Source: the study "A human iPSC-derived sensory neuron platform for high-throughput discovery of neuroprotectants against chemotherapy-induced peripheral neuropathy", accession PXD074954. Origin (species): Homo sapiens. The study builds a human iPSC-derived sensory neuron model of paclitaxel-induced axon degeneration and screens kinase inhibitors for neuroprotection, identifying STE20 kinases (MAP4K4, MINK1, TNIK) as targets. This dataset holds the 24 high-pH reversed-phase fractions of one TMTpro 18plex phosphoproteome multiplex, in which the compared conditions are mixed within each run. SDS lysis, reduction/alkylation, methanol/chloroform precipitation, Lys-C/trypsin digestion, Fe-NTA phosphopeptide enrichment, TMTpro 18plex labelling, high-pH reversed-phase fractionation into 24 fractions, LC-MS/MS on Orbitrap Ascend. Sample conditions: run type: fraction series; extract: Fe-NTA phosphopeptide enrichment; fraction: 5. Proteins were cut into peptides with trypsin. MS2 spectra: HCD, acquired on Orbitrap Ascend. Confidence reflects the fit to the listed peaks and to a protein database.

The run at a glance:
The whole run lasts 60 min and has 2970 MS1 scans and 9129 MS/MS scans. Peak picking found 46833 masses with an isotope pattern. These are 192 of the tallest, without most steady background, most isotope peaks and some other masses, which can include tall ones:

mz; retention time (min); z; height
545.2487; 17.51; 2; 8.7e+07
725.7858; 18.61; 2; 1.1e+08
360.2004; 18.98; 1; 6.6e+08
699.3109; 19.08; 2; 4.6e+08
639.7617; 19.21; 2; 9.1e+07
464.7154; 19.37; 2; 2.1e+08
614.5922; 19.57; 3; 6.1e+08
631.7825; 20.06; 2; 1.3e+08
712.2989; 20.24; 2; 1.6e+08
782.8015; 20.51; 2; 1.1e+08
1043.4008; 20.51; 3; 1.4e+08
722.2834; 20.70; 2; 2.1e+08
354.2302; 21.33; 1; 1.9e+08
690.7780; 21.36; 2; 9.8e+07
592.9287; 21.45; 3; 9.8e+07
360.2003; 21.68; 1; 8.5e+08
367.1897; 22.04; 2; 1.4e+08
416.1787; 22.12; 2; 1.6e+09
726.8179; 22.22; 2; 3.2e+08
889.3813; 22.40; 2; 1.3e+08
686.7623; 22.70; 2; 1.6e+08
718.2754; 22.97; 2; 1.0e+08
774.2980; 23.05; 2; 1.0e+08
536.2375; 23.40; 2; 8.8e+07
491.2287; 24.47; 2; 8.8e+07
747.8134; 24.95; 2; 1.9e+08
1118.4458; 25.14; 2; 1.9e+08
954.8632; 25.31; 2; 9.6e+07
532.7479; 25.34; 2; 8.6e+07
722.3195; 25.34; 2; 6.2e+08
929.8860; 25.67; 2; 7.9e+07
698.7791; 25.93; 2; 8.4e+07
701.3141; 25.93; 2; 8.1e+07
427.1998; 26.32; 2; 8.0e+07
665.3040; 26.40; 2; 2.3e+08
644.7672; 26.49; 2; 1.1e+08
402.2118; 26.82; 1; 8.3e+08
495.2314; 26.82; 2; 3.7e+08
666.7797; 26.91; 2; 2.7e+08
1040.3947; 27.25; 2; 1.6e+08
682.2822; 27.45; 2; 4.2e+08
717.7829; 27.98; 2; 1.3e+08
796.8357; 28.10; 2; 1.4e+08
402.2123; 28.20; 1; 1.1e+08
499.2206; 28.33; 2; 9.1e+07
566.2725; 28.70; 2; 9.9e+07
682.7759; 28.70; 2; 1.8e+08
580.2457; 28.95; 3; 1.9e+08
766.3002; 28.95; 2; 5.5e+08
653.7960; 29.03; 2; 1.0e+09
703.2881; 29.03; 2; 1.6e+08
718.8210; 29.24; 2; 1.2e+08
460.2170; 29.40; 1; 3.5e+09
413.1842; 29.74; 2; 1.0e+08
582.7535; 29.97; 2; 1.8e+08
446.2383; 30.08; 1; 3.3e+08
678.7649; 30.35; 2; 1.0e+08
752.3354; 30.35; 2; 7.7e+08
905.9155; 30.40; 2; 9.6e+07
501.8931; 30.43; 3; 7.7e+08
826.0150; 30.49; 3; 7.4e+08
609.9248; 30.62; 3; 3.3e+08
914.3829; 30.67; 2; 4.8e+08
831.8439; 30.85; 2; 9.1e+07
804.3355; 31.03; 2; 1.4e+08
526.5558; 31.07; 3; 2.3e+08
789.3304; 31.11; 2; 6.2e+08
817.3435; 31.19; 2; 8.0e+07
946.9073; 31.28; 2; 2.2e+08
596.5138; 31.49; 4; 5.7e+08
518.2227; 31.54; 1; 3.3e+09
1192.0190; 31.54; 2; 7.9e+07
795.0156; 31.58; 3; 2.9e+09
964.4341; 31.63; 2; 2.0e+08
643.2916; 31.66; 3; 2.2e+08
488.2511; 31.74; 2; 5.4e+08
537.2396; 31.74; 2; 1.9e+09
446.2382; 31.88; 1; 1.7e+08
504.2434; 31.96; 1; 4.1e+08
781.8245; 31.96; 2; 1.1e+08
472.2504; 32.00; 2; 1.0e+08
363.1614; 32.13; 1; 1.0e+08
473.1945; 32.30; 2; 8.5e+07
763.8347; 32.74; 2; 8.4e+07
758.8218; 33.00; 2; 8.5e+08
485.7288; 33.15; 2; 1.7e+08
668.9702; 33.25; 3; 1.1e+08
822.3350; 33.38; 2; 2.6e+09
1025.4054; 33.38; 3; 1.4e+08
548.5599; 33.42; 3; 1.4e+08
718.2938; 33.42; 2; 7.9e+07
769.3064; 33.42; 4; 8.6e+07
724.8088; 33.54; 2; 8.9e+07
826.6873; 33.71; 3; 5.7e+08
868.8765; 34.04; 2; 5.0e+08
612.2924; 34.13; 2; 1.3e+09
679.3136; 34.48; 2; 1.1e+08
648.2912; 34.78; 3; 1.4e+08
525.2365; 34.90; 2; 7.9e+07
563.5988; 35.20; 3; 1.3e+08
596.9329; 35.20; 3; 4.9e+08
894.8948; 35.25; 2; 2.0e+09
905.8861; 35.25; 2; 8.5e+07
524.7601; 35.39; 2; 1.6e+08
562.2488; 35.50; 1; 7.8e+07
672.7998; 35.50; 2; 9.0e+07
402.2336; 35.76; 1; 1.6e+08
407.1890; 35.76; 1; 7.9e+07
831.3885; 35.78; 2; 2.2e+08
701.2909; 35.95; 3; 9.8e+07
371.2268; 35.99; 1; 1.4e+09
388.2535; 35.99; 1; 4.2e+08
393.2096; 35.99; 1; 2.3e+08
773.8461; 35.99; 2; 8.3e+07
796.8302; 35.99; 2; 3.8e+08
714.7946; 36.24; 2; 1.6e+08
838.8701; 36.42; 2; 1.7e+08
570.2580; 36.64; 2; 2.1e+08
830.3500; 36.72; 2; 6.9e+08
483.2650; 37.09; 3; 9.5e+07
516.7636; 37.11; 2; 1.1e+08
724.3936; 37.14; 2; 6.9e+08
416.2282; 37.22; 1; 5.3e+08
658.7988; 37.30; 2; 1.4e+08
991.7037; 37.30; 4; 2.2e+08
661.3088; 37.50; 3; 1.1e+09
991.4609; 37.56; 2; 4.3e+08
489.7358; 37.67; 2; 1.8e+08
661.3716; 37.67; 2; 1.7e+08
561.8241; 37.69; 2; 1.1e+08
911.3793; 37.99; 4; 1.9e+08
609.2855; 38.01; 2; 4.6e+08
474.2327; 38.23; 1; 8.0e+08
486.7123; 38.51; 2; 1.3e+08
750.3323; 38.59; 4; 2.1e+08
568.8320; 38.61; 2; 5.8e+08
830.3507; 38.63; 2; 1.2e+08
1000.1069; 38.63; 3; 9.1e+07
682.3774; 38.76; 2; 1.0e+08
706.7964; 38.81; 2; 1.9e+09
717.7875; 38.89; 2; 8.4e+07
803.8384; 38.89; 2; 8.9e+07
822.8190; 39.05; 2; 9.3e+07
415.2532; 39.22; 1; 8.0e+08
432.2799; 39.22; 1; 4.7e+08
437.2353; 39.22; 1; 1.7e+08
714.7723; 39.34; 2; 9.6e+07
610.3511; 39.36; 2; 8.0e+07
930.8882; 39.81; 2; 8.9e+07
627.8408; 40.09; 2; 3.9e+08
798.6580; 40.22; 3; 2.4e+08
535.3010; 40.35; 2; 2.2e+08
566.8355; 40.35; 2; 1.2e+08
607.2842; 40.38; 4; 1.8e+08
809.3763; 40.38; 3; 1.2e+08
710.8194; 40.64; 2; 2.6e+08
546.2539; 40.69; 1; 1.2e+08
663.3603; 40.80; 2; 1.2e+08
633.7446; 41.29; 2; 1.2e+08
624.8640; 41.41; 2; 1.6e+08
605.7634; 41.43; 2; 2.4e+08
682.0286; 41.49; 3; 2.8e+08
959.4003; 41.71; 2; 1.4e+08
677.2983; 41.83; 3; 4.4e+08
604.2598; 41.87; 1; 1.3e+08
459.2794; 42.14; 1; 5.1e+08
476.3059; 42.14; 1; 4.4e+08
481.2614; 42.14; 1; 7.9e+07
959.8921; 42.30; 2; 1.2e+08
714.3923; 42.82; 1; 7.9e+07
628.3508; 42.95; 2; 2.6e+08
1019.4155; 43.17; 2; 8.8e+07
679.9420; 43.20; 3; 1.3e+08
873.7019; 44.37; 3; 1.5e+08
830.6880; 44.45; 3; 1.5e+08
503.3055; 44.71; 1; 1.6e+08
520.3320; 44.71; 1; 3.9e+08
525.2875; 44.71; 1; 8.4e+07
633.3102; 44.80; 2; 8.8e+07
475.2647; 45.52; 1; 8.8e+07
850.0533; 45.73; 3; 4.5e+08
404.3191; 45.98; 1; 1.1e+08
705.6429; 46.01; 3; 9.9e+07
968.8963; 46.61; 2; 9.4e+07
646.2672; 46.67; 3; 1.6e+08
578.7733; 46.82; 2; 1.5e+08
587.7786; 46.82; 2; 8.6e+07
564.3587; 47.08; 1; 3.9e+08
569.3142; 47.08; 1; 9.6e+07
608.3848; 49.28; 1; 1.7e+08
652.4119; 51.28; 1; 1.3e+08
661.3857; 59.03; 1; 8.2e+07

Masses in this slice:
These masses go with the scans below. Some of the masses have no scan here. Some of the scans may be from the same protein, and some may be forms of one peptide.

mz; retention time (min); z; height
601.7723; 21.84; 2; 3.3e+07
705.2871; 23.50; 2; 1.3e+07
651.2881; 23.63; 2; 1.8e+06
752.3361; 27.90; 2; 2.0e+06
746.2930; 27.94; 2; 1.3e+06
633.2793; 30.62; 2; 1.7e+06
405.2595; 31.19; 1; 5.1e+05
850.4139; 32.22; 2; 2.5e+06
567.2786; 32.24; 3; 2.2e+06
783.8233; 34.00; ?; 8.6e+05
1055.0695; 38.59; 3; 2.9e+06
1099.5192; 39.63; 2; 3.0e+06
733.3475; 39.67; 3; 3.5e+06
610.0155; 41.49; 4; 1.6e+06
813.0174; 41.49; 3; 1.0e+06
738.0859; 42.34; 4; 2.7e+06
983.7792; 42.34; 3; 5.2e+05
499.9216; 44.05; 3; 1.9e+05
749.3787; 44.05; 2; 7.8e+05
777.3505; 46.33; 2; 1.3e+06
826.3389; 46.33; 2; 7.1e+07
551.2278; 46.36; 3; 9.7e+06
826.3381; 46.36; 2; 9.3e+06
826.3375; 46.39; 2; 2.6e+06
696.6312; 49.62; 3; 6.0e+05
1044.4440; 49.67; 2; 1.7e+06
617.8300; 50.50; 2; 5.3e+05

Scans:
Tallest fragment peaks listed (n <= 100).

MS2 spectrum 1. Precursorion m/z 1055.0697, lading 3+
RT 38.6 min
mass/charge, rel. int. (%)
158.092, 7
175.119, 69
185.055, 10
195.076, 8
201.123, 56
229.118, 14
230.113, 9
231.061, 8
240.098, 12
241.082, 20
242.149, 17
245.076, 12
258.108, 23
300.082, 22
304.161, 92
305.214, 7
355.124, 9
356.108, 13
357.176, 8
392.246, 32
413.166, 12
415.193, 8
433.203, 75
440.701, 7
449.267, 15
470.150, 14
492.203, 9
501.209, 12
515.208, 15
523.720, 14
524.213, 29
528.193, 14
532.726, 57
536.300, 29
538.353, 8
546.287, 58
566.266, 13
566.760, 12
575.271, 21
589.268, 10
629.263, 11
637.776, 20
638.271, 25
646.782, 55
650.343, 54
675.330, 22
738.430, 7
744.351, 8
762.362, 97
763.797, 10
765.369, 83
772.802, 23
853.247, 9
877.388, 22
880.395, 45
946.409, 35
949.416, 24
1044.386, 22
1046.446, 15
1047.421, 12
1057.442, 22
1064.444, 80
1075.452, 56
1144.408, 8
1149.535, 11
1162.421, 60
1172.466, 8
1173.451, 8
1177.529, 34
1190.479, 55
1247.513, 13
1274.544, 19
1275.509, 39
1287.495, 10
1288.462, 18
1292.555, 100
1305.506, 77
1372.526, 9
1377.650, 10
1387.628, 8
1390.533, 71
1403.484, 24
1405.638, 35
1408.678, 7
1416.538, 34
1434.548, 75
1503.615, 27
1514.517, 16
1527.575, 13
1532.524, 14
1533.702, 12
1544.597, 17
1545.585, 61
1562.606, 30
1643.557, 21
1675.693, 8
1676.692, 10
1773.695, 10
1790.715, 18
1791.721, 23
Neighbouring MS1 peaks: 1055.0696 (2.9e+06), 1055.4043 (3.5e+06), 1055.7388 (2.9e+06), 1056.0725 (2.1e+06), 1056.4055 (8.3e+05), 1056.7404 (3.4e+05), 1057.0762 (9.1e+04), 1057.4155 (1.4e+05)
Candidates: {"[TMTpro]-SGSNDDS[Phospho]DIDIQEDDES[Phospho]DSELEER": "98%"}
Source protein: Clusterin-associated protein 1 (CLUAP1, Q96AJ1)
Assignments: 158.092 y1-NH3, 175.119 y1, 201.123 int. DI-CO, 229.118 int. DI, 230.113 int. QE-CO, 231.061 int. DD, 240.098 int. QE-H2O, 242.149 int. IQ, 245.076 int. ED, 258.108 int. QE, 304.161 y2, 305.214 intact tag, 357.176 int. DIQ, 392.246 b1, 415.193 y3-H2O, 433.203 y3, 449.267 b2, 536.300 b3, 546.287 y4, 650.343 b4, 675.330 y5, 744.351 y6-H2O, 762.362 y6, 765.369 b5, 877.388 y7, 880.395 b6, 946.409 y8-H3PO4, 949.416 b7-H3PO4, 1044.386 y8, 1064.444 b8-H3PO4, 1075.452 y9-H3PO4, 1144.408 b8-H2O, 1162.421 b8, 1177.529 b9-H3PO4, 1190.479 y10-H3PO4, 1247.513 a9, 1275.509 b9, 1288.462 y10, 1292.555 b10-H3PO4, 1305.506 y11-H3PO4, 1372.526 b10-H2O, 1390.533 b10, 1403.484 y11, 1405.638 b11-H3PO4, 1434.548 y12-H3PO4, 1503.615 b11, 1514.517 y12-H2O, 1532.524 y12, 1533.702 b12-H3PO4, 1562.606 y13-H3PO4, 1643.557 y13-NH3, 1675.693 y14-H3PO4, 1676.692 y14-H3PO4 13C, 1790.715 y15-H3PO4, 1791.721 y15-H3PO4 13C

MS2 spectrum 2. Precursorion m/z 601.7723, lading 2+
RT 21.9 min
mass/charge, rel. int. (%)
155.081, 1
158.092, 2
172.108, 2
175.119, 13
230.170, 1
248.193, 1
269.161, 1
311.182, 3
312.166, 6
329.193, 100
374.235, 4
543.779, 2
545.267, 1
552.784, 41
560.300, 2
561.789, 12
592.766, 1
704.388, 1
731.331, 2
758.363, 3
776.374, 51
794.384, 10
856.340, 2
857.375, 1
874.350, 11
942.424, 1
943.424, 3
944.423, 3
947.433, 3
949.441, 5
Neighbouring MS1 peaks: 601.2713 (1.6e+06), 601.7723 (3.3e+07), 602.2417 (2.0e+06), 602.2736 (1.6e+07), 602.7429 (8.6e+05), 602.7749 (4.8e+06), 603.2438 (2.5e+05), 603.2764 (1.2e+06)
Candidates: {"[TMTpro]-S[Phospho]GETDPGR": "99%"}
Source protein: Oligophrenin-1 (OPHN1, O60890)
Assignments: 155.081 int. PG, 158.092 y1-NH3, 175.119 y1, 311.182 y3-H2O, 312.166 y3-NH3, 329.193 y3, 545.267 y5, 552.784 prec-H3PO4²⁺, 560.300 b3-H3PO4, 592.766 prec-H2O²⁺, 731.331 y7, 776.374 b5-H3PO4, 856.340 b5-H2O, 874.350 b5

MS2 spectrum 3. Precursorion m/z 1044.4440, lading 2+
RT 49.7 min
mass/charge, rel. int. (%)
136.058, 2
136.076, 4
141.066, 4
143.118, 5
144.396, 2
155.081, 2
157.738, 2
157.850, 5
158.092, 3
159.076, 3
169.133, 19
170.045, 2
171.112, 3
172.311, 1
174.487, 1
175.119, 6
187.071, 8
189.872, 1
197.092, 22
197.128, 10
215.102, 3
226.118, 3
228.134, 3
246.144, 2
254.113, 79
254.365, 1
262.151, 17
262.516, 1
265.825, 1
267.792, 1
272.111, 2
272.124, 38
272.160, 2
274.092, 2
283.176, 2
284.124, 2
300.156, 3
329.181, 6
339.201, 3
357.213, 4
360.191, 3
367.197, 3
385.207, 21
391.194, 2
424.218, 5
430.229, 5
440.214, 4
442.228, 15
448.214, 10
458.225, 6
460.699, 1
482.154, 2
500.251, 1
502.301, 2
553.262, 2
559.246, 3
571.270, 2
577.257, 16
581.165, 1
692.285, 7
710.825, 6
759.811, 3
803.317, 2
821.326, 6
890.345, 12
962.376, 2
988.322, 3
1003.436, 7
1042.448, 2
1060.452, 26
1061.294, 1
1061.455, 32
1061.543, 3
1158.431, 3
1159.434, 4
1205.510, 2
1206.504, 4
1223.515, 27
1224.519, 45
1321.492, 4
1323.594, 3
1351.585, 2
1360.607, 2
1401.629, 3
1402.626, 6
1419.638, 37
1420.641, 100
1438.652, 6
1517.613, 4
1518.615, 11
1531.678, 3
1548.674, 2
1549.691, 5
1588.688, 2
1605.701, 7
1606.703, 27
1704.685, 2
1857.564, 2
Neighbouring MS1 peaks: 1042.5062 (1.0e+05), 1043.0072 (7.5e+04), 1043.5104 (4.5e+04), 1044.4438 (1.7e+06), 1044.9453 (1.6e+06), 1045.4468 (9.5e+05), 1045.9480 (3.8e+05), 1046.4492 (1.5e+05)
Candidates: {"[Acetyl]-ATGLGEPVYGLS[Phospho]EDEGESR": "99%"}
Source protein: E3 ubiquitin-protein ligase NEDD4-like (NEDD4L, Q96PU5)
Assignments: 136.076 Y immonium, 141.066 int. TG-H2O, 143.118 int. GL-CO, 158.092 y1-NH3, 159.076 int. TG, 169.133 int. PV-CO, 171.112 int. GL, 175.119 y1, 187.071 int. GE, 197.092 b2-H2O, 197.128 int. PV, 215.102 b2, 228.134 int. GLG, 254.113 b3-H2O, 262.151 y2, 272.124 b3, 272.160 int. TGL, 284.124 int. GEP, 300.156 int. LGE, 329.181 int. TGLG, 357.213 a4, 360.191 int. PVY, 367.197 b4-H2O, 385.207 b4, 391.194 y3, 424.218 b5-H2O, 442.228 b5, 448.214 y4, 553.262 b6-H2O, 559.246 y5-H2O, 571.270 b6, 577.257 y5, 692.285 y6, 803.317 y7-H2O, 821.326 y7, 890.345 y8-H3PO4, 988.322 y8, 1003.436 y9-H3PO4, 1060.452 y10-H3PO4, 1061.455 y10-H3PO4 13C, 1158.431 y10, 1223.515 y11-H3PO4, 1321.492 y11, 1419.638 y13-H3PO4, 1517.613 y13, 1548.674 y14-H3PO4, 1605.701 y15-H3PO4

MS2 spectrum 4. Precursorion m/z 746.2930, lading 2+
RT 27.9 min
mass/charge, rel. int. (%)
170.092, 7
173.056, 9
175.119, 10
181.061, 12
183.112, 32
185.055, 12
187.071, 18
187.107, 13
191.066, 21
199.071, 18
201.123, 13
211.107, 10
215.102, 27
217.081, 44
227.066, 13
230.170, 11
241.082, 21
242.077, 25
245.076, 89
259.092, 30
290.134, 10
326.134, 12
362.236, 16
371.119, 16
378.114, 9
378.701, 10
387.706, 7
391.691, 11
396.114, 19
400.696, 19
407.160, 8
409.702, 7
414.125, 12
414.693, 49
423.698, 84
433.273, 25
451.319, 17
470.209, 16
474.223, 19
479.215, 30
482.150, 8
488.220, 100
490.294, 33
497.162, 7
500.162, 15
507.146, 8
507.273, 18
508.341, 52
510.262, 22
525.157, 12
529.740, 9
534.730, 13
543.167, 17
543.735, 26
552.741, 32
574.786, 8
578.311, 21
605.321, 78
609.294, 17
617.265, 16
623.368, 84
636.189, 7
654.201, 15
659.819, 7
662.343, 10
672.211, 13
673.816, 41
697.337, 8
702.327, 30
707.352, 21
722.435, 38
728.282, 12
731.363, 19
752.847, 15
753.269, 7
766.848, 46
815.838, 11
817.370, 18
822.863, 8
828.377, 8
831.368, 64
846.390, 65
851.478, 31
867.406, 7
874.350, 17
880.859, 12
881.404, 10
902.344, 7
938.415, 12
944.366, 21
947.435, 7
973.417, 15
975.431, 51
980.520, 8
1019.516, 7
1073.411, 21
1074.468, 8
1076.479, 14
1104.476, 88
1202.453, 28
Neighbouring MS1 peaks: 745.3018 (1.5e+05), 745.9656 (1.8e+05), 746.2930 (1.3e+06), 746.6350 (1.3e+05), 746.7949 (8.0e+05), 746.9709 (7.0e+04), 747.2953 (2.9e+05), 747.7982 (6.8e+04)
Candidates: {"[TMTpro]-GAGDGS[Phospho]DEEVDG": "99%"}
Source protein: Myosin-9 (MYH9, P35579)
Assignments: 173.056 y2-H2O, 191.066 y2, 290.134 y3, 362.236 b1, 433.273 b2, 490.294 b3, 605.321 b4, 662.343 b5, 731.363 b6-H3PO4, 846.390 b7-H3PO4, 944.366 b7, 975.431 b8-H3PO4, 1073.411 b8, 1104.476 b9-H3PO4, 1202.453 b9

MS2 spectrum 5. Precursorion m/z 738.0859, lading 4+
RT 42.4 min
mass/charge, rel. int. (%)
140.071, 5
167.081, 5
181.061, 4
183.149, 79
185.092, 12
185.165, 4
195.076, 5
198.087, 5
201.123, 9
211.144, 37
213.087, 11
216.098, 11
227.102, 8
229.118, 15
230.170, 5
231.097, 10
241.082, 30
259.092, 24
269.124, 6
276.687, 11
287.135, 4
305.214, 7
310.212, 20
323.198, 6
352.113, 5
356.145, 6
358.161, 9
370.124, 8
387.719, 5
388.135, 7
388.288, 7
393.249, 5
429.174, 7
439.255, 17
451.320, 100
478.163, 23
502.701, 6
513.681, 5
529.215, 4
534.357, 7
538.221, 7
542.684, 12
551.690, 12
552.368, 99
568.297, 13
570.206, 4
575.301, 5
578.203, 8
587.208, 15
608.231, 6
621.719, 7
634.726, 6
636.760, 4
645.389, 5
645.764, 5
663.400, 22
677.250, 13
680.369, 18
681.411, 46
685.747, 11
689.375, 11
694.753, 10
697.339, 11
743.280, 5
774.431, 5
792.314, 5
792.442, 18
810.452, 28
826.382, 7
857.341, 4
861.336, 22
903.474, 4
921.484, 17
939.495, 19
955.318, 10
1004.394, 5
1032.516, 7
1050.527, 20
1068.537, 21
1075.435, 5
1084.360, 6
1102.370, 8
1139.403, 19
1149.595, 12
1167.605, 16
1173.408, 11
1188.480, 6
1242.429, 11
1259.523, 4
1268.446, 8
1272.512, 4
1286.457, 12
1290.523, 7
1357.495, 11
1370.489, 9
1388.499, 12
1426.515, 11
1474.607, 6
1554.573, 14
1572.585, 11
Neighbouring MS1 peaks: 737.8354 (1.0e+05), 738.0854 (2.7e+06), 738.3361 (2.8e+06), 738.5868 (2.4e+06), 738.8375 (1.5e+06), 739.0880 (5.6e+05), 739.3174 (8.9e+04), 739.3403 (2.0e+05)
Candidates: {"[Acetyl]-AAPEEHDS[Phospho]PTEASQPIVEEEETK[TMTpro]": "98%"}
Source protein: Probable ATP-dependent RNA helicase DDX47 (DDX47, Q9H0S4)
Assignments: 167.081 b2-H2O, 183.149 int. PI-CO, 185.092 b2, 198.087 int. SQ-H2O, 201.123 int. VE-CO, 211.144 int. PI, 213.087 int. TE-H2O, 216.098 int. SQ, 227.102 int. PE, 229.118 int. VE, 231.097 int. TE, 241.082 int. EE-H2O, 259.092 int. EE, 269.124 int. ASQ-H2O, 276.687 y2²⁺, 287.135 int. ASQ, 305.214 intact tag, 310.212 int. PIV, 356.145 int. PEE, 358.161 int. VEE, 370.124 int. EEE-H2O, 388.135 int. EEE, 439.255 int. PIVE, 451.320 y1, 534.357 y2-H2O, 552.368 y2, 568.297 int. PIVEE, 570.206 b10-H2O²⁺, 575.301 y7-H2O²⁺, 608.231 int. PEEHD, 634.726 b11-H2O²⁺, 663.400 y3-H2O, 680.369 y9-H2O²⁺, 681.411 y3, 689.375 y9²⁺, 697.339 int. PIVEEE, 792.314 b7, 792.442 y4-H2O, 810.452 y4, 861.336 b8-H3PO4, 921.484 y5-H2O, 939.495 y5, 1050.527 y6-H2O, 1068.537 y6, 1139.403 b10-H2O, 1149.595 y7-H2O, 1167.605 y7, 1188.480 b11-H3PO4, 1259.523 b12-H3PO4, 1268.446 b11-H2O, 1286.457 b11, 1357.495 b12, 1426.515 b13-H2O, 1474.607 b14-H3PO4, 1554.573 b14-H2O, 1572.585 b14

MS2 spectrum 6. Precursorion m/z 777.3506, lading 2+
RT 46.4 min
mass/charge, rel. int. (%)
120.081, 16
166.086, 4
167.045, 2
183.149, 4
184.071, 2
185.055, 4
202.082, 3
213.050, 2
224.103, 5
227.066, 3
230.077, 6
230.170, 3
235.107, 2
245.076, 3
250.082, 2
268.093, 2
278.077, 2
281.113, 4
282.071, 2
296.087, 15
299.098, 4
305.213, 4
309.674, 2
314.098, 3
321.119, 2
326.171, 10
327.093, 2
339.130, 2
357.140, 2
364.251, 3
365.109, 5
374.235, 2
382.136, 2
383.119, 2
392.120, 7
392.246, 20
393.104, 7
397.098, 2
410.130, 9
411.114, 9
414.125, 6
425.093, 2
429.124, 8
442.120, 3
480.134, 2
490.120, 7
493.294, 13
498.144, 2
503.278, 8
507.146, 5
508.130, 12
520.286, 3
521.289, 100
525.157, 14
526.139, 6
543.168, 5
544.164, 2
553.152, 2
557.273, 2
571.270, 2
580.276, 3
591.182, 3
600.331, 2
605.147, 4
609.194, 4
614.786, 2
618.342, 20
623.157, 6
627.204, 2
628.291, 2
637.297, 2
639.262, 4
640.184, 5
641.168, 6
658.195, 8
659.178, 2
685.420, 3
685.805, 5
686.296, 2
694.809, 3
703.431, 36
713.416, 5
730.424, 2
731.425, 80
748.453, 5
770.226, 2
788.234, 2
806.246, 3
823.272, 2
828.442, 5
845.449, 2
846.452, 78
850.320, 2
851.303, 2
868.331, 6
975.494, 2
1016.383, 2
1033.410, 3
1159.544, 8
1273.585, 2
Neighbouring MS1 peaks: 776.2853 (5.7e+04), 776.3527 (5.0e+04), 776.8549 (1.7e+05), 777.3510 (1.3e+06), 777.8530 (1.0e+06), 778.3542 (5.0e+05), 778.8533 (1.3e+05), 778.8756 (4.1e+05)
Candidates: {"[TMTpro]-SEPLDES[Dehydrated]DNDF": "85%"}
Source protein: Clusterin-associated protein 1 (CLUAP1, Q96AJ1)
Assignments: 120.081 F immonium, 166.086 y1, 167.045 int. S[Dehydrated]D-H2O, 185.055 int. S[Dehydrated]D, 202.082 int. DN-CO, 227.066 int. DE-H2O, 230.077 int. DN, 245.076 int. DE, 281.113 y2, 296.087 int. DES[Dehydrated]-H2O, 299.098 int. S[Dehydrated]DN, 305.213 intact tag, 314.098 int. DES[Dehydrated], 326.171 int. PLD, 364.251 a1, 392.246 b1, 414.125 int. S[Dehydrated]DND, 429.124 int. DES[Dehydrated]D, 493.294 a2, 503.278 b2-H2O, 521.289 b2, 600.331 b3-H2O, 618.342 b3, 639.262 int. PLDES[Dehydrated]D, 703.431 a4, 713.416 b4-H2O, 731.425 b4, 806.246 y7-NH3, 823.272 y7, 828.442 b5-H2O, 846.452 b5, 975.494 b6, 1016.383 y9-NH3, 1033.410 y9, 1159.544 b8, 1273.585 b9

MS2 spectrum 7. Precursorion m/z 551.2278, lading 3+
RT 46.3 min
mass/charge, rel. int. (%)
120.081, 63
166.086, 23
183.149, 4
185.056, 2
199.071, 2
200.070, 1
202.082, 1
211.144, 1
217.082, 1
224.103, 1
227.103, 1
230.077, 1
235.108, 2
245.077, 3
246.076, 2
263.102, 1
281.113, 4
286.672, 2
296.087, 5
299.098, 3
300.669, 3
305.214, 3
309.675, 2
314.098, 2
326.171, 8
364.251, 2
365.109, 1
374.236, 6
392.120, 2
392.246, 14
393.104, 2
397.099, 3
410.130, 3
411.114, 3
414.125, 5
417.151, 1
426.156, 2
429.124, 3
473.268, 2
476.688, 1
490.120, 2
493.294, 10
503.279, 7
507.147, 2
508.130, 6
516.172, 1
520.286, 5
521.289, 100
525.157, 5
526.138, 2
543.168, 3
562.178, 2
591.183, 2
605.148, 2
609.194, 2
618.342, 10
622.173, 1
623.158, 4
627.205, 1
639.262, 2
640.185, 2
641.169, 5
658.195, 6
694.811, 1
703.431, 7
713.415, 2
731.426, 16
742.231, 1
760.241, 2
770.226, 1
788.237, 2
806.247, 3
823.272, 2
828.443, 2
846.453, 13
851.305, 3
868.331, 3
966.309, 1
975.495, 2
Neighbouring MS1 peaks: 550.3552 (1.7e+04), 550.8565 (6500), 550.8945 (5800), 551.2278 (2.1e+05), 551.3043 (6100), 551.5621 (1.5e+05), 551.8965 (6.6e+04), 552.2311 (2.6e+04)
Relative to scan 6, this peptide measures about 97.97 Da heavier. Shared peaks include that scan's b1, b2, b3, b4, b5, b6, y1 and y2.
Candidates: {"[TMTpro]-SEPLDES[Phospho]DNDF": "99%"}
Source protein: Clusterin-associated protein 1 (CLUAP1, Q96AJ1)
Assignments: 120.081 F immonium, 166.086 y1, 183.149 int. PL-CO, 202.082 int. DN-CO, 211.144 int. PL, 217.082 int. DE-CO, 227.103 int. EP, 230.077 int. DN, 245.077 int. DE, 263.102 y2-H2O, 281.113 y2, 305.214 intact tag, 326.171 int. PLD, 364.251 a1, 392.246 b1, 493.294 a2, 503.279 b2-H2O, 521.289 b2, 525.157 int. LDES[Phospho], 618.342 b3, 703.431 a4, 713.415 b4-H2O, 731.426 b4, 823.272 y7-H3PO4, 828.443 b5-H2O, 846.453 b5, 975.495 b6

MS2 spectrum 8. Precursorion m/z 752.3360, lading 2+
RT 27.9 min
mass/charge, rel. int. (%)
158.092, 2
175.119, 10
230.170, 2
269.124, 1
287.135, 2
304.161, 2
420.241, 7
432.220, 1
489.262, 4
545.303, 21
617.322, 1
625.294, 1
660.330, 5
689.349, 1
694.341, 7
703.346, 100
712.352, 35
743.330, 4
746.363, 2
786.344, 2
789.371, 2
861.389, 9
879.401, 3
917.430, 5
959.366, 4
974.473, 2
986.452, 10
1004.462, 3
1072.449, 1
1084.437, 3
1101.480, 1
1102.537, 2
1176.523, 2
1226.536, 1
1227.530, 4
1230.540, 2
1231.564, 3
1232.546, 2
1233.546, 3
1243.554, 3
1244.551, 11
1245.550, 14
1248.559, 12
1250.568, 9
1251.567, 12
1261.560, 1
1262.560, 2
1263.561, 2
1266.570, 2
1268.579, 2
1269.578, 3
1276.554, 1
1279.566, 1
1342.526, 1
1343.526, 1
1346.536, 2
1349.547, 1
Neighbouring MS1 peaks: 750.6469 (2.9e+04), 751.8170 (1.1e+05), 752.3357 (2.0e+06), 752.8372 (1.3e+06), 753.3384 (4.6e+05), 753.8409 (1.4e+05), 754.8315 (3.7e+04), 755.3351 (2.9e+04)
Candidates: {"[TMTpro]-DS[Phospho]QEDLQER": "99%"}
Source protein: Transcription elongation factor A protein-like 3 (TCEAL3, Q969E4) (or a close relative)
Assignments: 158.092 y1-NH3, 175.119 y1, 287.135 y2-NH3, 304.161 y2, 420.241 b1, 432.220 y3, 489.262 b2-H3PO4, 545.303 y4, 617.322 b3-H3PO4, 660.330 y5, 703.346 prec-H3PO4²⁺, 743.330 prec-H2O²⁺, 746.363 b4-H3PO4, 789.371 y6, 861.389 b5-H3PO4, 917.430 y7, 959.366 b5, 974.473 b6-H3PO4, 986.452 y8-H3PO4, 1072.449 b6, 1084.437 y8, 1102.537 b7-H3PO4, 1231.564 b8-H3PO4

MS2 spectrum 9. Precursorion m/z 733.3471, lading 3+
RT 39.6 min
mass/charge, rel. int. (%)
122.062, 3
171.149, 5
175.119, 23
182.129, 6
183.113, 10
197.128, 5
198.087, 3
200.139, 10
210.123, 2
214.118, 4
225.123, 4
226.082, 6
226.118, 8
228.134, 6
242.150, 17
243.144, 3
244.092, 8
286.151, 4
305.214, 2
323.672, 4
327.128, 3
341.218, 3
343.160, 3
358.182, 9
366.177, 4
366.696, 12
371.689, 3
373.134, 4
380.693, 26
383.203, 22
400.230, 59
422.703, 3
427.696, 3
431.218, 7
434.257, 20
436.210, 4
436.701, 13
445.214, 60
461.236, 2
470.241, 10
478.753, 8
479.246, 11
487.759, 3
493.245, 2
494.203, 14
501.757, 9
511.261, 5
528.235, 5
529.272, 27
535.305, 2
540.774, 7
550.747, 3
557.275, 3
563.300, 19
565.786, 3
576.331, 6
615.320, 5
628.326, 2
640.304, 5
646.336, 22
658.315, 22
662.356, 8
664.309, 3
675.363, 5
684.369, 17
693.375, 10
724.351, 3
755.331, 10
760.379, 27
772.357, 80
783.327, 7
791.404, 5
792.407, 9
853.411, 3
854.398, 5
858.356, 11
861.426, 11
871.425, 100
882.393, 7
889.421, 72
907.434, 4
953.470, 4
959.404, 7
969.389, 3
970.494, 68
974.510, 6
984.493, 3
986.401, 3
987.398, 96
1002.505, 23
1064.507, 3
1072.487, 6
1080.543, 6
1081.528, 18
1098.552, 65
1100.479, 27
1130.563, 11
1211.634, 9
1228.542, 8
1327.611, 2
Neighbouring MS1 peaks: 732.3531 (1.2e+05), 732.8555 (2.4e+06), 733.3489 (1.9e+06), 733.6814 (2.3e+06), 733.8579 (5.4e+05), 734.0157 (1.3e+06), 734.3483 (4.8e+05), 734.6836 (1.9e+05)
Candidates: {"[TMTpro]-EET[Phospho]NEIQVVNEEPQR": "99%"}
Source protein: Golgi membrane protein 1 (GOLM1, Q8NBJ4)
Assignments: 175.119 y1, 200.139 int. QV-CO, 214.118 int. VN, 226.082 int. NE-H2O, 226.118 int. PQ, 228.134 int. QV, 242.150 int. IQ, 244.092 int. NE, 286.151 y2-NH3, 305.214 intact tag, 341.218 int. IQV, 343.160 int. VNE, 373.134 int. NEE, 383.203 y3-NH3, 400.230 y3, 434.257 b1, 511.261 y4-H2O, 529.272 y4, 535.305 a2, 540.774 y9-H2O²⁺, 563.300 b2, 640.304 y5-H2O, 646.336 b3-H3PO4, 658.315 y5, 755.331 y6-NH3, 760.379 b4-H3PO4, 772.357 y6, 853.411 y7-H2O, 854.398 y7-NH3, 858.356 b4, 871.425 y7, 889.421 b5-H3PO4, 953.470 y8-NH3, 959.404 a5, 969.389 b5-H2O, 970.494 y8, 987.398 b5, 1002.505 b6-H3PO4, 1072.487 a6, 1080.543 y9-H2O, 1081.528 y9-NH3, 1098.552 y9, 1100.479 b6, 1130.563 b7-H3PO4, 1211.634 y10, 1228.542 b7, 1327.611 b8

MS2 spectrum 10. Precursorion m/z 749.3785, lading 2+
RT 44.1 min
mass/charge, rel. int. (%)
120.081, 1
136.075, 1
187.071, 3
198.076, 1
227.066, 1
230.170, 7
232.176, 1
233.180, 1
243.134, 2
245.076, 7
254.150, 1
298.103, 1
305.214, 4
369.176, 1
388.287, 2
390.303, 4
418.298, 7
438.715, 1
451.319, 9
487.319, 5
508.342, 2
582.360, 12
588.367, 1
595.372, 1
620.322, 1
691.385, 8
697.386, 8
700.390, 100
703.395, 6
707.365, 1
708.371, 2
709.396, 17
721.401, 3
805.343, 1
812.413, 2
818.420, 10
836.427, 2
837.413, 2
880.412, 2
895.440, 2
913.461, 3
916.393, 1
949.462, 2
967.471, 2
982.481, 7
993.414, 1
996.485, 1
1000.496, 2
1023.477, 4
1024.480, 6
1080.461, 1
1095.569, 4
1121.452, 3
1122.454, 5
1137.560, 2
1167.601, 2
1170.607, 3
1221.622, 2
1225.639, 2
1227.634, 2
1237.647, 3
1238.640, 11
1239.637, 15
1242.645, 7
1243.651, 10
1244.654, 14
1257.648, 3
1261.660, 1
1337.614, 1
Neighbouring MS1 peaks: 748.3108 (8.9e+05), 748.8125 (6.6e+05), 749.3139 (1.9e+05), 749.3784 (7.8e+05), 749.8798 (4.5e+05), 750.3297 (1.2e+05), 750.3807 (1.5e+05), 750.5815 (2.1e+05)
Candidates: {"[TMTpro]-IS[Phospho]TDDMK[TMTpro]": "95%"}
Source protein: Ephrin type-A receptor 3 (EPHA3, P29320)
Assignments: 305.214 intact tag, 390.303 a1, 418.298 b1, 451.319 y1, 487.319 b2-H3PO4, 582.360 y2, 588.367 b3-H3PO4, 697.386 y3, 700.390 prec-H3PO4²⁺, 703.395 b4-H3PO4, 812.413 y4, 818.420 b5-H3PO4, 913.461 y5, 916.393 b5, 949.462 b6-H3PO4, 982.481 y6-H3PO4, 1080.461 y6

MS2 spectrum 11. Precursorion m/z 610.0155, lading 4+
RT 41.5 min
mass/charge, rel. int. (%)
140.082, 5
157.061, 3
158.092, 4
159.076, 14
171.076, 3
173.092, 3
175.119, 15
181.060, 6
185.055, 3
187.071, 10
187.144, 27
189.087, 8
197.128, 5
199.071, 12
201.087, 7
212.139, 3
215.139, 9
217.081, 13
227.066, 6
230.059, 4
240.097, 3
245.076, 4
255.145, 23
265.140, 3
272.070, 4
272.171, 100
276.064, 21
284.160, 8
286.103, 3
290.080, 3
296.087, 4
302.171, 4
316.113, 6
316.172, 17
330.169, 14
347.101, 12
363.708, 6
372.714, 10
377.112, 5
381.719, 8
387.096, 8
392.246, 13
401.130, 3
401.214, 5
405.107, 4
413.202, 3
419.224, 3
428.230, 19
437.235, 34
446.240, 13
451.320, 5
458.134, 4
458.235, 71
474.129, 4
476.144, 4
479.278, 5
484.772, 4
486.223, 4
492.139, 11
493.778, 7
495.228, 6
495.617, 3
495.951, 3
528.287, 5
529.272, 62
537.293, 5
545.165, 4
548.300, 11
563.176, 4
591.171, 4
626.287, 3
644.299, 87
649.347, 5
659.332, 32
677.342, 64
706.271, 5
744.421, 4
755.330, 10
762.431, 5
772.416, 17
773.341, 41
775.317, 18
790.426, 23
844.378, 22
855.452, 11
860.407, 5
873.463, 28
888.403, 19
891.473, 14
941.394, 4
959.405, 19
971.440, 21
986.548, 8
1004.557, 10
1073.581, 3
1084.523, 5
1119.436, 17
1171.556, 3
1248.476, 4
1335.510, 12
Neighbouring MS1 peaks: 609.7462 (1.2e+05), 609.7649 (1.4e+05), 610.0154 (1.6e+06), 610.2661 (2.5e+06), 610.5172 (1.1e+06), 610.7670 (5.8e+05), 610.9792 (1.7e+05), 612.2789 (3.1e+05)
Candidates: {"[TMTpro]-SSS[Phospho]EITLSEC[Carbamidomethyl]DAEDAGEPR": "95%"}
Source protein: Signal-induced proliferation-associated 1-like protein 3 (SIPA1L3, O60292)
Assignments: 158.092 y1-NH3, 159.076 int. DA-CO, 173.092 int. AE-CO, 175.119 y1, 187.071 int. DA, 187.144 int. IT-CO, 189.087 int. SE-CO, 197.128 int. IT-H2O, 199.071 int. SE-H2O, 201.087 int. AE, 215.139 int. IT, 217.081 int. SE, 227.066 int. ED-H2O, 245.076 int. ED, 255.145 y2-NH3, 265.140 y5²⁺, 272.070 int. EC[Carbamidomethyl]-H2O, 272.171 y2, 276.064 int. C[Carbamidomethyl]D, 284.160 int. TLS-H2O, 290.080 int. EC[Carbamidomethyl], 302.171 int. TLS, 316.113 int. DAE, 347.101 int. C[Carbamidomethyl]DA, 377.112 int. SEC[Carbamidomethyl], 387.096 int. EC[Carbamidomethyl]D-H2O, 392.246 b1, 401.214 y3, 405.107 int. EC[Carbamidomethyl]D, 458.235 y4, 476.144 int. EC[Carbamidomethyl]DA, 479.278 b2, 492.139 int. SEC[Carbamidomethyl]D, 529.272 y5, 548.300 b3-H3PO4, 626.287 y6-H2O, 644.299 y6, 677.342 b4-H3PO4, 755.330 y7-H2O, 773.341 y7, 775.317 b4, 790.426 b5-H3PO4, 844.378 y8, 860.407 a5, 888.403 b5, 891.473 b6-H3PO4, 941.394 y9-H2O, 959.405 y9, 971.440 b6-H2O, 1004.557 b7-H3PO4, 1084.523 b7-H2O, 1119.436 y10, 1171.556 b8-H2O, 1248.476 y11, 1335.510 y12

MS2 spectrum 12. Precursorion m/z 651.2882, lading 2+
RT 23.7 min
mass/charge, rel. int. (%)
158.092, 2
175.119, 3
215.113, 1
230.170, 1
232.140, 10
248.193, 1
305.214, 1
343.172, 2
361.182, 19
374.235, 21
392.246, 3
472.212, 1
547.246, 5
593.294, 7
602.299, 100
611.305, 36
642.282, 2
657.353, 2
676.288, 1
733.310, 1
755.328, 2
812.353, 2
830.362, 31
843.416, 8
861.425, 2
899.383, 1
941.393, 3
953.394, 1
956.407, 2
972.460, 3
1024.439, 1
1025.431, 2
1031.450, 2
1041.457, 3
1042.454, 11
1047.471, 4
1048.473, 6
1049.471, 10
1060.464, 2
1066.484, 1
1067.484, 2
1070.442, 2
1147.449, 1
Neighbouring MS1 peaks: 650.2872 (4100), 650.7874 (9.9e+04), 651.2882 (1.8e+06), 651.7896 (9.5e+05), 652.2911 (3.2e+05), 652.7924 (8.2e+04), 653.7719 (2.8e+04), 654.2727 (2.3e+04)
Candidates: {"[TMTpro]-S[Phospho]PGEADEGR": "99%"}
Source protein: Signal-induced proliferation-associated 1-like protein 3 (SIPA1L3, O60292)
Assignments: 158.092 y1-NH3, 175.119 y1, 215.113 y2-NH3, 232.140 y2, 305.214 intact tag, 343.172 y3-H2O, 361.182 y3, 472.212 b1, 547.246 y5, 602.299 prec-H3PO4²⁺, 642.282 prec-H2O²⁺, 657.353 b4-H3PO4, 676.288 y6, 733.310 y7, 755.328 b4, 812.353 y8-H2O, 830.362 y8, 843.416 b6-H3PO4, 941.393 b6, 972.460 b7-H3PO4, 1070.442 b7

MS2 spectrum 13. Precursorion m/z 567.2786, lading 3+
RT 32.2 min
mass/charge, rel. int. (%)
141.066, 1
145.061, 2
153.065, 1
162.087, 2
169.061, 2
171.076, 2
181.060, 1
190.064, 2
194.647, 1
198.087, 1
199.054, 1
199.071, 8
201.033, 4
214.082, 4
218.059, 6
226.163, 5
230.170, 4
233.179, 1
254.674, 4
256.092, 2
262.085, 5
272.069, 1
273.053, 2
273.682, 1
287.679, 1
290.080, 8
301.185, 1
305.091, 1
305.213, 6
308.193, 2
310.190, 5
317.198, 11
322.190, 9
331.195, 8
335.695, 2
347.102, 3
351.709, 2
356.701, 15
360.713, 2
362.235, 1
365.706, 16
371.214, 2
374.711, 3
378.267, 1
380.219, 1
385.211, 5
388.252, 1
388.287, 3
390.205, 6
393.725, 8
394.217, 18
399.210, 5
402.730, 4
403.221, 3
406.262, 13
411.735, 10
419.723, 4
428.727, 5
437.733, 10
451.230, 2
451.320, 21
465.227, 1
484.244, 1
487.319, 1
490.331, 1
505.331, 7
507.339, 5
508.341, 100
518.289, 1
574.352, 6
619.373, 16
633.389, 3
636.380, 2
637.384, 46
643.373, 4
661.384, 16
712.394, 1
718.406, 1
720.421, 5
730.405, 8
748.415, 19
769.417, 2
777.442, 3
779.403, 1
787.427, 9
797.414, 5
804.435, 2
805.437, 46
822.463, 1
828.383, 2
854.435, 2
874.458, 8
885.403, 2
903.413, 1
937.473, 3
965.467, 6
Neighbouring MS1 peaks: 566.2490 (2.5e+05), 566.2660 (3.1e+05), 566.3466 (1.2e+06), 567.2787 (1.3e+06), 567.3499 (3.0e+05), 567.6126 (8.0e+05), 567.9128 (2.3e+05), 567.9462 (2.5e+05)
Candidates: {"[TMTpro]-TVS[Phospho]SSGC[Carbamidomethyl]EGK[TMTpro]": "95%"}
Source protein: Protein Shroom3 (SHROOM3, Q8TF72)
Assignments: 145.061 int. SG, 190.064 int. GC[Carbamidomethyl]-CO, 218.059 int. GC[Carbamidomethyl], 226.163 y1²⁺, 254.674 y2²⁺, 262.085 int. C[Carbamidomethyl]E-CO, 272.069 int. C[Carbamidomethyl]E-H2O, 290.080 int. C[Carbamidomethyl]E, 305.091 int. SGC[Carbamidomethyl], 305.213 intact tag, 310.190 y3-H2O²⁺, 347.102 int. GC[Carbamidomethyl]E, 378.267 a1, 390.205 y4-H2O²⁺, 399.210 y4²⁺, 406.262 b1, 451.320 y1, 487.319 b2-H2O, 490.331 y2-H2O, 505.331 b2, 508.341 y2, 574.352 b3-H3PO4, 619.373 y3-H2O, 637.384 y3, 661.384 b4-H3PO4, 748.415 b5-H3PO4, 779.403 y4-H2O, 797.414 y4, 805.437 b6-H3PO4, 828.383 b5-H2O, 854.435 y5, 885.403 b6-H2O, 903.413 b6, 965.467 b7-H3PO4

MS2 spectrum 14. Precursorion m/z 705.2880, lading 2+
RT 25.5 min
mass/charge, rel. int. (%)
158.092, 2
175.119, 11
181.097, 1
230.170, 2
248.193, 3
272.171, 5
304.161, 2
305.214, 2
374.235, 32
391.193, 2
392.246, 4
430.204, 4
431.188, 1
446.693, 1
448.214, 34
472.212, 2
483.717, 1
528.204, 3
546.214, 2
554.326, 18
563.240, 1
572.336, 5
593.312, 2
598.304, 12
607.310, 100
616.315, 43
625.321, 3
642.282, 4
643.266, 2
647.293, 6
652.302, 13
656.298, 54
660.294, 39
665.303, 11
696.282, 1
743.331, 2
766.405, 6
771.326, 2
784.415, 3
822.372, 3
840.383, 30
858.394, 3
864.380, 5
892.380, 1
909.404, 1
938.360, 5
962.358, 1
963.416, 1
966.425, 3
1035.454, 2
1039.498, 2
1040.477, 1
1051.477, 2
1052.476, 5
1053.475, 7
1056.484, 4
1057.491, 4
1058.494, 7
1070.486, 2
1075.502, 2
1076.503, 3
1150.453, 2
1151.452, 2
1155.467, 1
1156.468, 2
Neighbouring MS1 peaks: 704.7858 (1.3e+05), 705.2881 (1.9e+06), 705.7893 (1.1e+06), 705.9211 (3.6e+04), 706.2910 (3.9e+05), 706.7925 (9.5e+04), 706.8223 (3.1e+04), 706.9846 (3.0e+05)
Candidates: {"[TMTpro]-S[Phospho]PT[Phospho]PDGSER": "99%"}
Source protein: YTH domain-containing protein 1 (YTHDC1, Q96MU7)
Assignments: 158.092 y1-NH3, 175.119 y1, 304.161 y2, 305.214 intact tag, 391.193 y3, 430.204 y4-H2O, 431.188 y4-NH3, 448.214 y4, 472.212 b1, 546.214 y5-NH3, 563.240 y5, 642.282 y6-H2O, 643.266 y6-NH3, 652.302 b3-H3PO4, 656.298 prec-H3PO4²⁺, 660.294 y6, 696.282 prec-H2O²⁺, 743.331 y7-H3PO4, 840.383 y8-H3PO4, 864.380 b5-H3PO4, 938.360 y8, 962.358 b5

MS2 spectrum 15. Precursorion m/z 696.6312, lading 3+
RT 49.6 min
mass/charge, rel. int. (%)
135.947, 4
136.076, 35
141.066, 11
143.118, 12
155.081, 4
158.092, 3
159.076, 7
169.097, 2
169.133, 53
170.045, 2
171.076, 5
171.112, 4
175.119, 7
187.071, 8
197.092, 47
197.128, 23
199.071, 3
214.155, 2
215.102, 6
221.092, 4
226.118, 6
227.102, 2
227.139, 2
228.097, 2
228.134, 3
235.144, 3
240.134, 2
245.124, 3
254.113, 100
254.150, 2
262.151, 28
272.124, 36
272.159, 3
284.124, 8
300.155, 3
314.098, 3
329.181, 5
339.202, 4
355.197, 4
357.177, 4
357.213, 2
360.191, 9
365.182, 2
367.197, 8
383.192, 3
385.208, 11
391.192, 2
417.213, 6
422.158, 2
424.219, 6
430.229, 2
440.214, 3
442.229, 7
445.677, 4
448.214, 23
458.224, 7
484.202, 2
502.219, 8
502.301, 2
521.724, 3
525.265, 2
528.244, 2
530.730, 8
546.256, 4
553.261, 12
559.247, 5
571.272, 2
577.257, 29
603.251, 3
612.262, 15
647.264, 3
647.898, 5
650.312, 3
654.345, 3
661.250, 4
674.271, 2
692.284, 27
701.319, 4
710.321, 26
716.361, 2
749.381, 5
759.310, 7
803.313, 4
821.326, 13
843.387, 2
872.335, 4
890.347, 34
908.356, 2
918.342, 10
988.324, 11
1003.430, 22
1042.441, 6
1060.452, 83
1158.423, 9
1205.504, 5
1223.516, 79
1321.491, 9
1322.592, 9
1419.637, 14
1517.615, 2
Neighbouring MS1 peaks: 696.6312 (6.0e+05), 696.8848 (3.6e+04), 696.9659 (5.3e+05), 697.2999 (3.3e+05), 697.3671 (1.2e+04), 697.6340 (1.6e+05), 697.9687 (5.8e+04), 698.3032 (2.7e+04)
The same neutral mass as scan 3, in a different charge state and at about the same time. Shared peaks include that scan's y4, y5, y6, y7, y8, y10, y11 and y13.
Candidates: {"[Acetyl]-ATGLGEPVYGLS[Phospho]EDEGESR": "99%"}
Source protein: E3 ubiquitin-protein ligase NEDD4-like (NEDD4L, Q96PU5)
Assignments: 136.076 Y immonium, 141.066 int. TG-H2O, 143.118 int. GL-CO, 158.092 y1-NH3, 159.076 int. TG, 169.133 int. PV-CO, 171.112 int. GL, 175.119 y1, 187.071 int. GE, 197.092 b2-H2O, 197.128 int. PV, 215.102 b2, 221.092 int. YG, 227.102 int. EP, 228.134 int. GLG, 245.124 y2-NH3, 254.113 b3-H2O, 254.150 int. TGL-H2O, 262.151 y2, 272.124 b3, 272.159 int. TGL, 284.124 int. GEP, 300.155 int. LGE, 329.181 int. TGLG, 357.177 int. GLGE, 357.213 a4, 360.191 int. PVY, 367.197 b4-H2O, 383.192 int. GEPV, 385.208 b4, 391.192 y3, 417.213 int. PVYG, 424.219 b5-H2O, 442.229 b5, 445.677 y8-H3PO4²⁺, 448.214 y4, 502.219 y9-H3PO4²⁺, 530.730 y10-H3PO4²⁺, 553.261 b6-H2O, 559.247 y5-H2O, 571.272 b6, 577.257 y5, 612.262 y11-H3PO4²⁺, 650.312 b7-H2O, 661.250 y11²⁺, 674.271 y6-H2O, 692.284 y6, 710.321 y13-H3PO4²⁺, 749.381 b8-H2O, 759.310 y13²⁺, 803.313 y7-H2O, 821.326 y7, 890.347 y8-H3PO4, 988.324 y8, 1003.430 y9-H3PO4, 1060.452 y10-H3PO4, 1158.423 y10, 1223.516 y11-H3PO4, 1321.491 y11, 1322.592 y12-H3PO4, 1419.637 y13-H3PO4, 1517.615 y13

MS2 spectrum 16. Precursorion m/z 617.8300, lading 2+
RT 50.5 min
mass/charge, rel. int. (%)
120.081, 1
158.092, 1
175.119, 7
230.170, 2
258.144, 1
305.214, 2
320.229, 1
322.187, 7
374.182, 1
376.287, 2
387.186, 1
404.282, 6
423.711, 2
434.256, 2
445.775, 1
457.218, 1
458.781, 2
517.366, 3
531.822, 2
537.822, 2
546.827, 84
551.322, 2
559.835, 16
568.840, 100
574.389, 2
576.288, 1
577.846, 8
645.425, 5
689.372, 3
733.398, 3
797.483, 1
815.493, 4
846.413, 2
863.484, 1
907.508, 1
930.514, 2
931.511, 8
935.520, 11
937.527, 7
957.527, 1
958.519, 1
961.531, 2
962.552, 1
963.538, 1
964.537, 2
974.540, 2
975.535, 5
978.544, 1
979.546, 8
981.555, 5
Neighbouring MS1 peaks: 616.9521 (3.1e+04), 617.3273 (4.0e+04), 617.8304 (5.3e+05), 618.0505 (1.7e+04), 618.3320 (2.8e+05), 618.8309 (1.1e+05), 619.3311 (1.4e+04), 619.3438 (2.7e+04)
Candidates: {"[TMTpro]-VLGATS[Phospho]FR": "80%", "[TMTpro]-VLGAT[Phospho]SFR": "20%"}
Source protein: Protein Shroom3 (SHROOM3, Q8TF72)
Assignments, assuming the first: 120.081 F immonium, 158.092 y1-NH3, 175.119 y1, 305.214 intact tag, 322.187 y2, 376.287 a1, 404.282 b1, 517.366 b2, 568.840 prec-H3PO4²⁺, 574.389 b3, 645.425 b4, 733.398 y7-H3PO4, 815.493 b6-H3PO4

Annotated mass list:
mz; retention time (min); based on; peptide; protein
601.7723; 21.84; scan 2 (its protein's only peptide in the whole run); [TMTpro]-S[Phospho]GETDPGR; OPHN1 (rests on one peptide)
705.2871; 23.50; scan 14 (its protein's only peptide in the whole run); [TMTpro]-S[Phospho]PT[Phospho]PDGSER; YTHDC1 (rests on one peptide)
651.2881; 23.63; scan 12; [TMTpro]-S[Phospho]PGEADEGR; SIPA1L3
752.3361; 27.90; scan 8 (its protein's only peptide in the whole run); [TMTpro]-DS[Phospho]QEDLQER; TCEAL3 (or a close relative) (rests on one peptide)
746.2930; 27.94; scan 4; [TMTpro]-GAGDGS[Phospho]DEEVDG; MYH9
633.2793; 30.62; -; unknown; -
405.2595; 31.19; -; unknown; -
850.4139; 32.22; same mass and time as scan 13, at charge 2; [TMTpro]-TVS[Phospho]SSGC[Carbamidomethyl]EGK[TMTpro]; SHROOM3
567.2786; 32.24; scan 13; [TMTpro]-TVS[Phospho]SSGC[Carbamidomethyl]EGK[TMTpro]; SHROOM3
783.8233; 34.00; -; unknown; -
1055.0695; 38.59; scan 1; [TMTpro]-SGSNDDS[Phospho]DIDIQEDDES[Phospho]DSELEER; CLUAP1
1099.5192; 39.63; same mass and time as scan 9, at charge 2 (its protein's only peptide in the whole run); [TMTpro]-EET[Phospho]NEIQVVNEEPQR; GOLM1 (rests on one peptide)
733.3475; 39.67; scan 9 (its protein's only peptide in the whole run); [TMTpro]-EET[Phospho]NEIQVVNEEPQR; GOLM1 (rests on one peptide)
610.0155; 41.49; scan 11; [TMTpro]-SSS[Phospho]EITLSEC[Carbamidomethyl]DAEDAGEPR; SIPA1L3
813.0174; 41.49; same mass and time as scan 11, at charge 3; [TMTpro]-SSS[Phospho]EITLSEC[Carbamidomethyl]DAEDAGEPR; SIPA1L3
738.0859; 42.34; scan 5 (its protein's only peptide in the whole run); [Acetyl]-AAPEEHDS[Phospho]PTEASQPIVEEEETK[TMTpro]; DDX47 (rests on one peptide)
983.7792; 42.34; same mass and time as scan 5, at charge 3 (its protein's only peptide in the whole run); [Acetyl]-AAPEEHDS[Phospho]PTEASQPIVEEEETK[TMTpro]; DDX47 (rests on one peptide)
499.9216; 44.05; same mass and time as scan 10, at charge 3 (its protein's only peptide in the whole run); [TMTpro]-IS[Phospho]TDDMK[TMTpro]; EPHA3 (rests on one peptide)
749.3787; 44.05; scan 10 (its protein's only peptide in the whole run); [TMTpro]-IS[Phospho]TDDMK[TMTpro]; EPHA3 (rests on one peptide)
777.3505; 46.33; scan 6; [TMTpro]-SEPLDES[Dehydrated]DNDF; CLUAP1
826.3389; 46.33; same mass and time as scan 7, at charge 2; [TMTpro]-SEPLDES[Phospho]DNDF; CLUAP1
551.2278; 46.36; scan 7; [TMTpro]-SEPLDES[Phospho]DNDF; CLUAP1
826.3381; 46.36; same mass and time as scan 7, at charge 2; [TMTpro]-SEPLDES[Phospho]DNDF; CLUAP1
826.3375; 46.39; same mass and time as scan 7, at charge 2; [TMTpro]-SEPLDES[Phospho]DNDF; CLUAP1
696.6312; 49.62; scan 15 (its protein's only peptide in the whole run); [Acetyl]-ATGLGEPVYGLS[Phospho]EDEGESR; NEDD4L (rests on one peptide)
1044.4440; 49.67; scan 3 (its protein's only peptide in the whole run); [Acetyl]-ATGLGEPVYGLS[Phospho]EDEGESR; NEDD4L (rests on one peptide)
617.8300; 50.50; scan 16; [TMTpro]-VLGATS[Phospho]FR (site uncertain); SHROOM3

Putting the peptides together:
- Scans 1, 6 and 7: 2 peptides of Clusterin-associated protein 1 (CLUAP1, Q96AJ1). These scans cover residues 308-331 and 403-413 of its 413 residues.
- Scans 11 and 12: 2 peptides of Signal-induced proliferation-associated 1-like protein 3 (SIPA1L3, O60292). These scans cover residues 170-188 and 317-325 of its 1781 residues.
- Scans 13 and 16: 2 peptides of Protein Shroom3 (SHROOM3, Q8TF72). These scans cover residues 935-942 and 1723-1732 of its 1996 residues.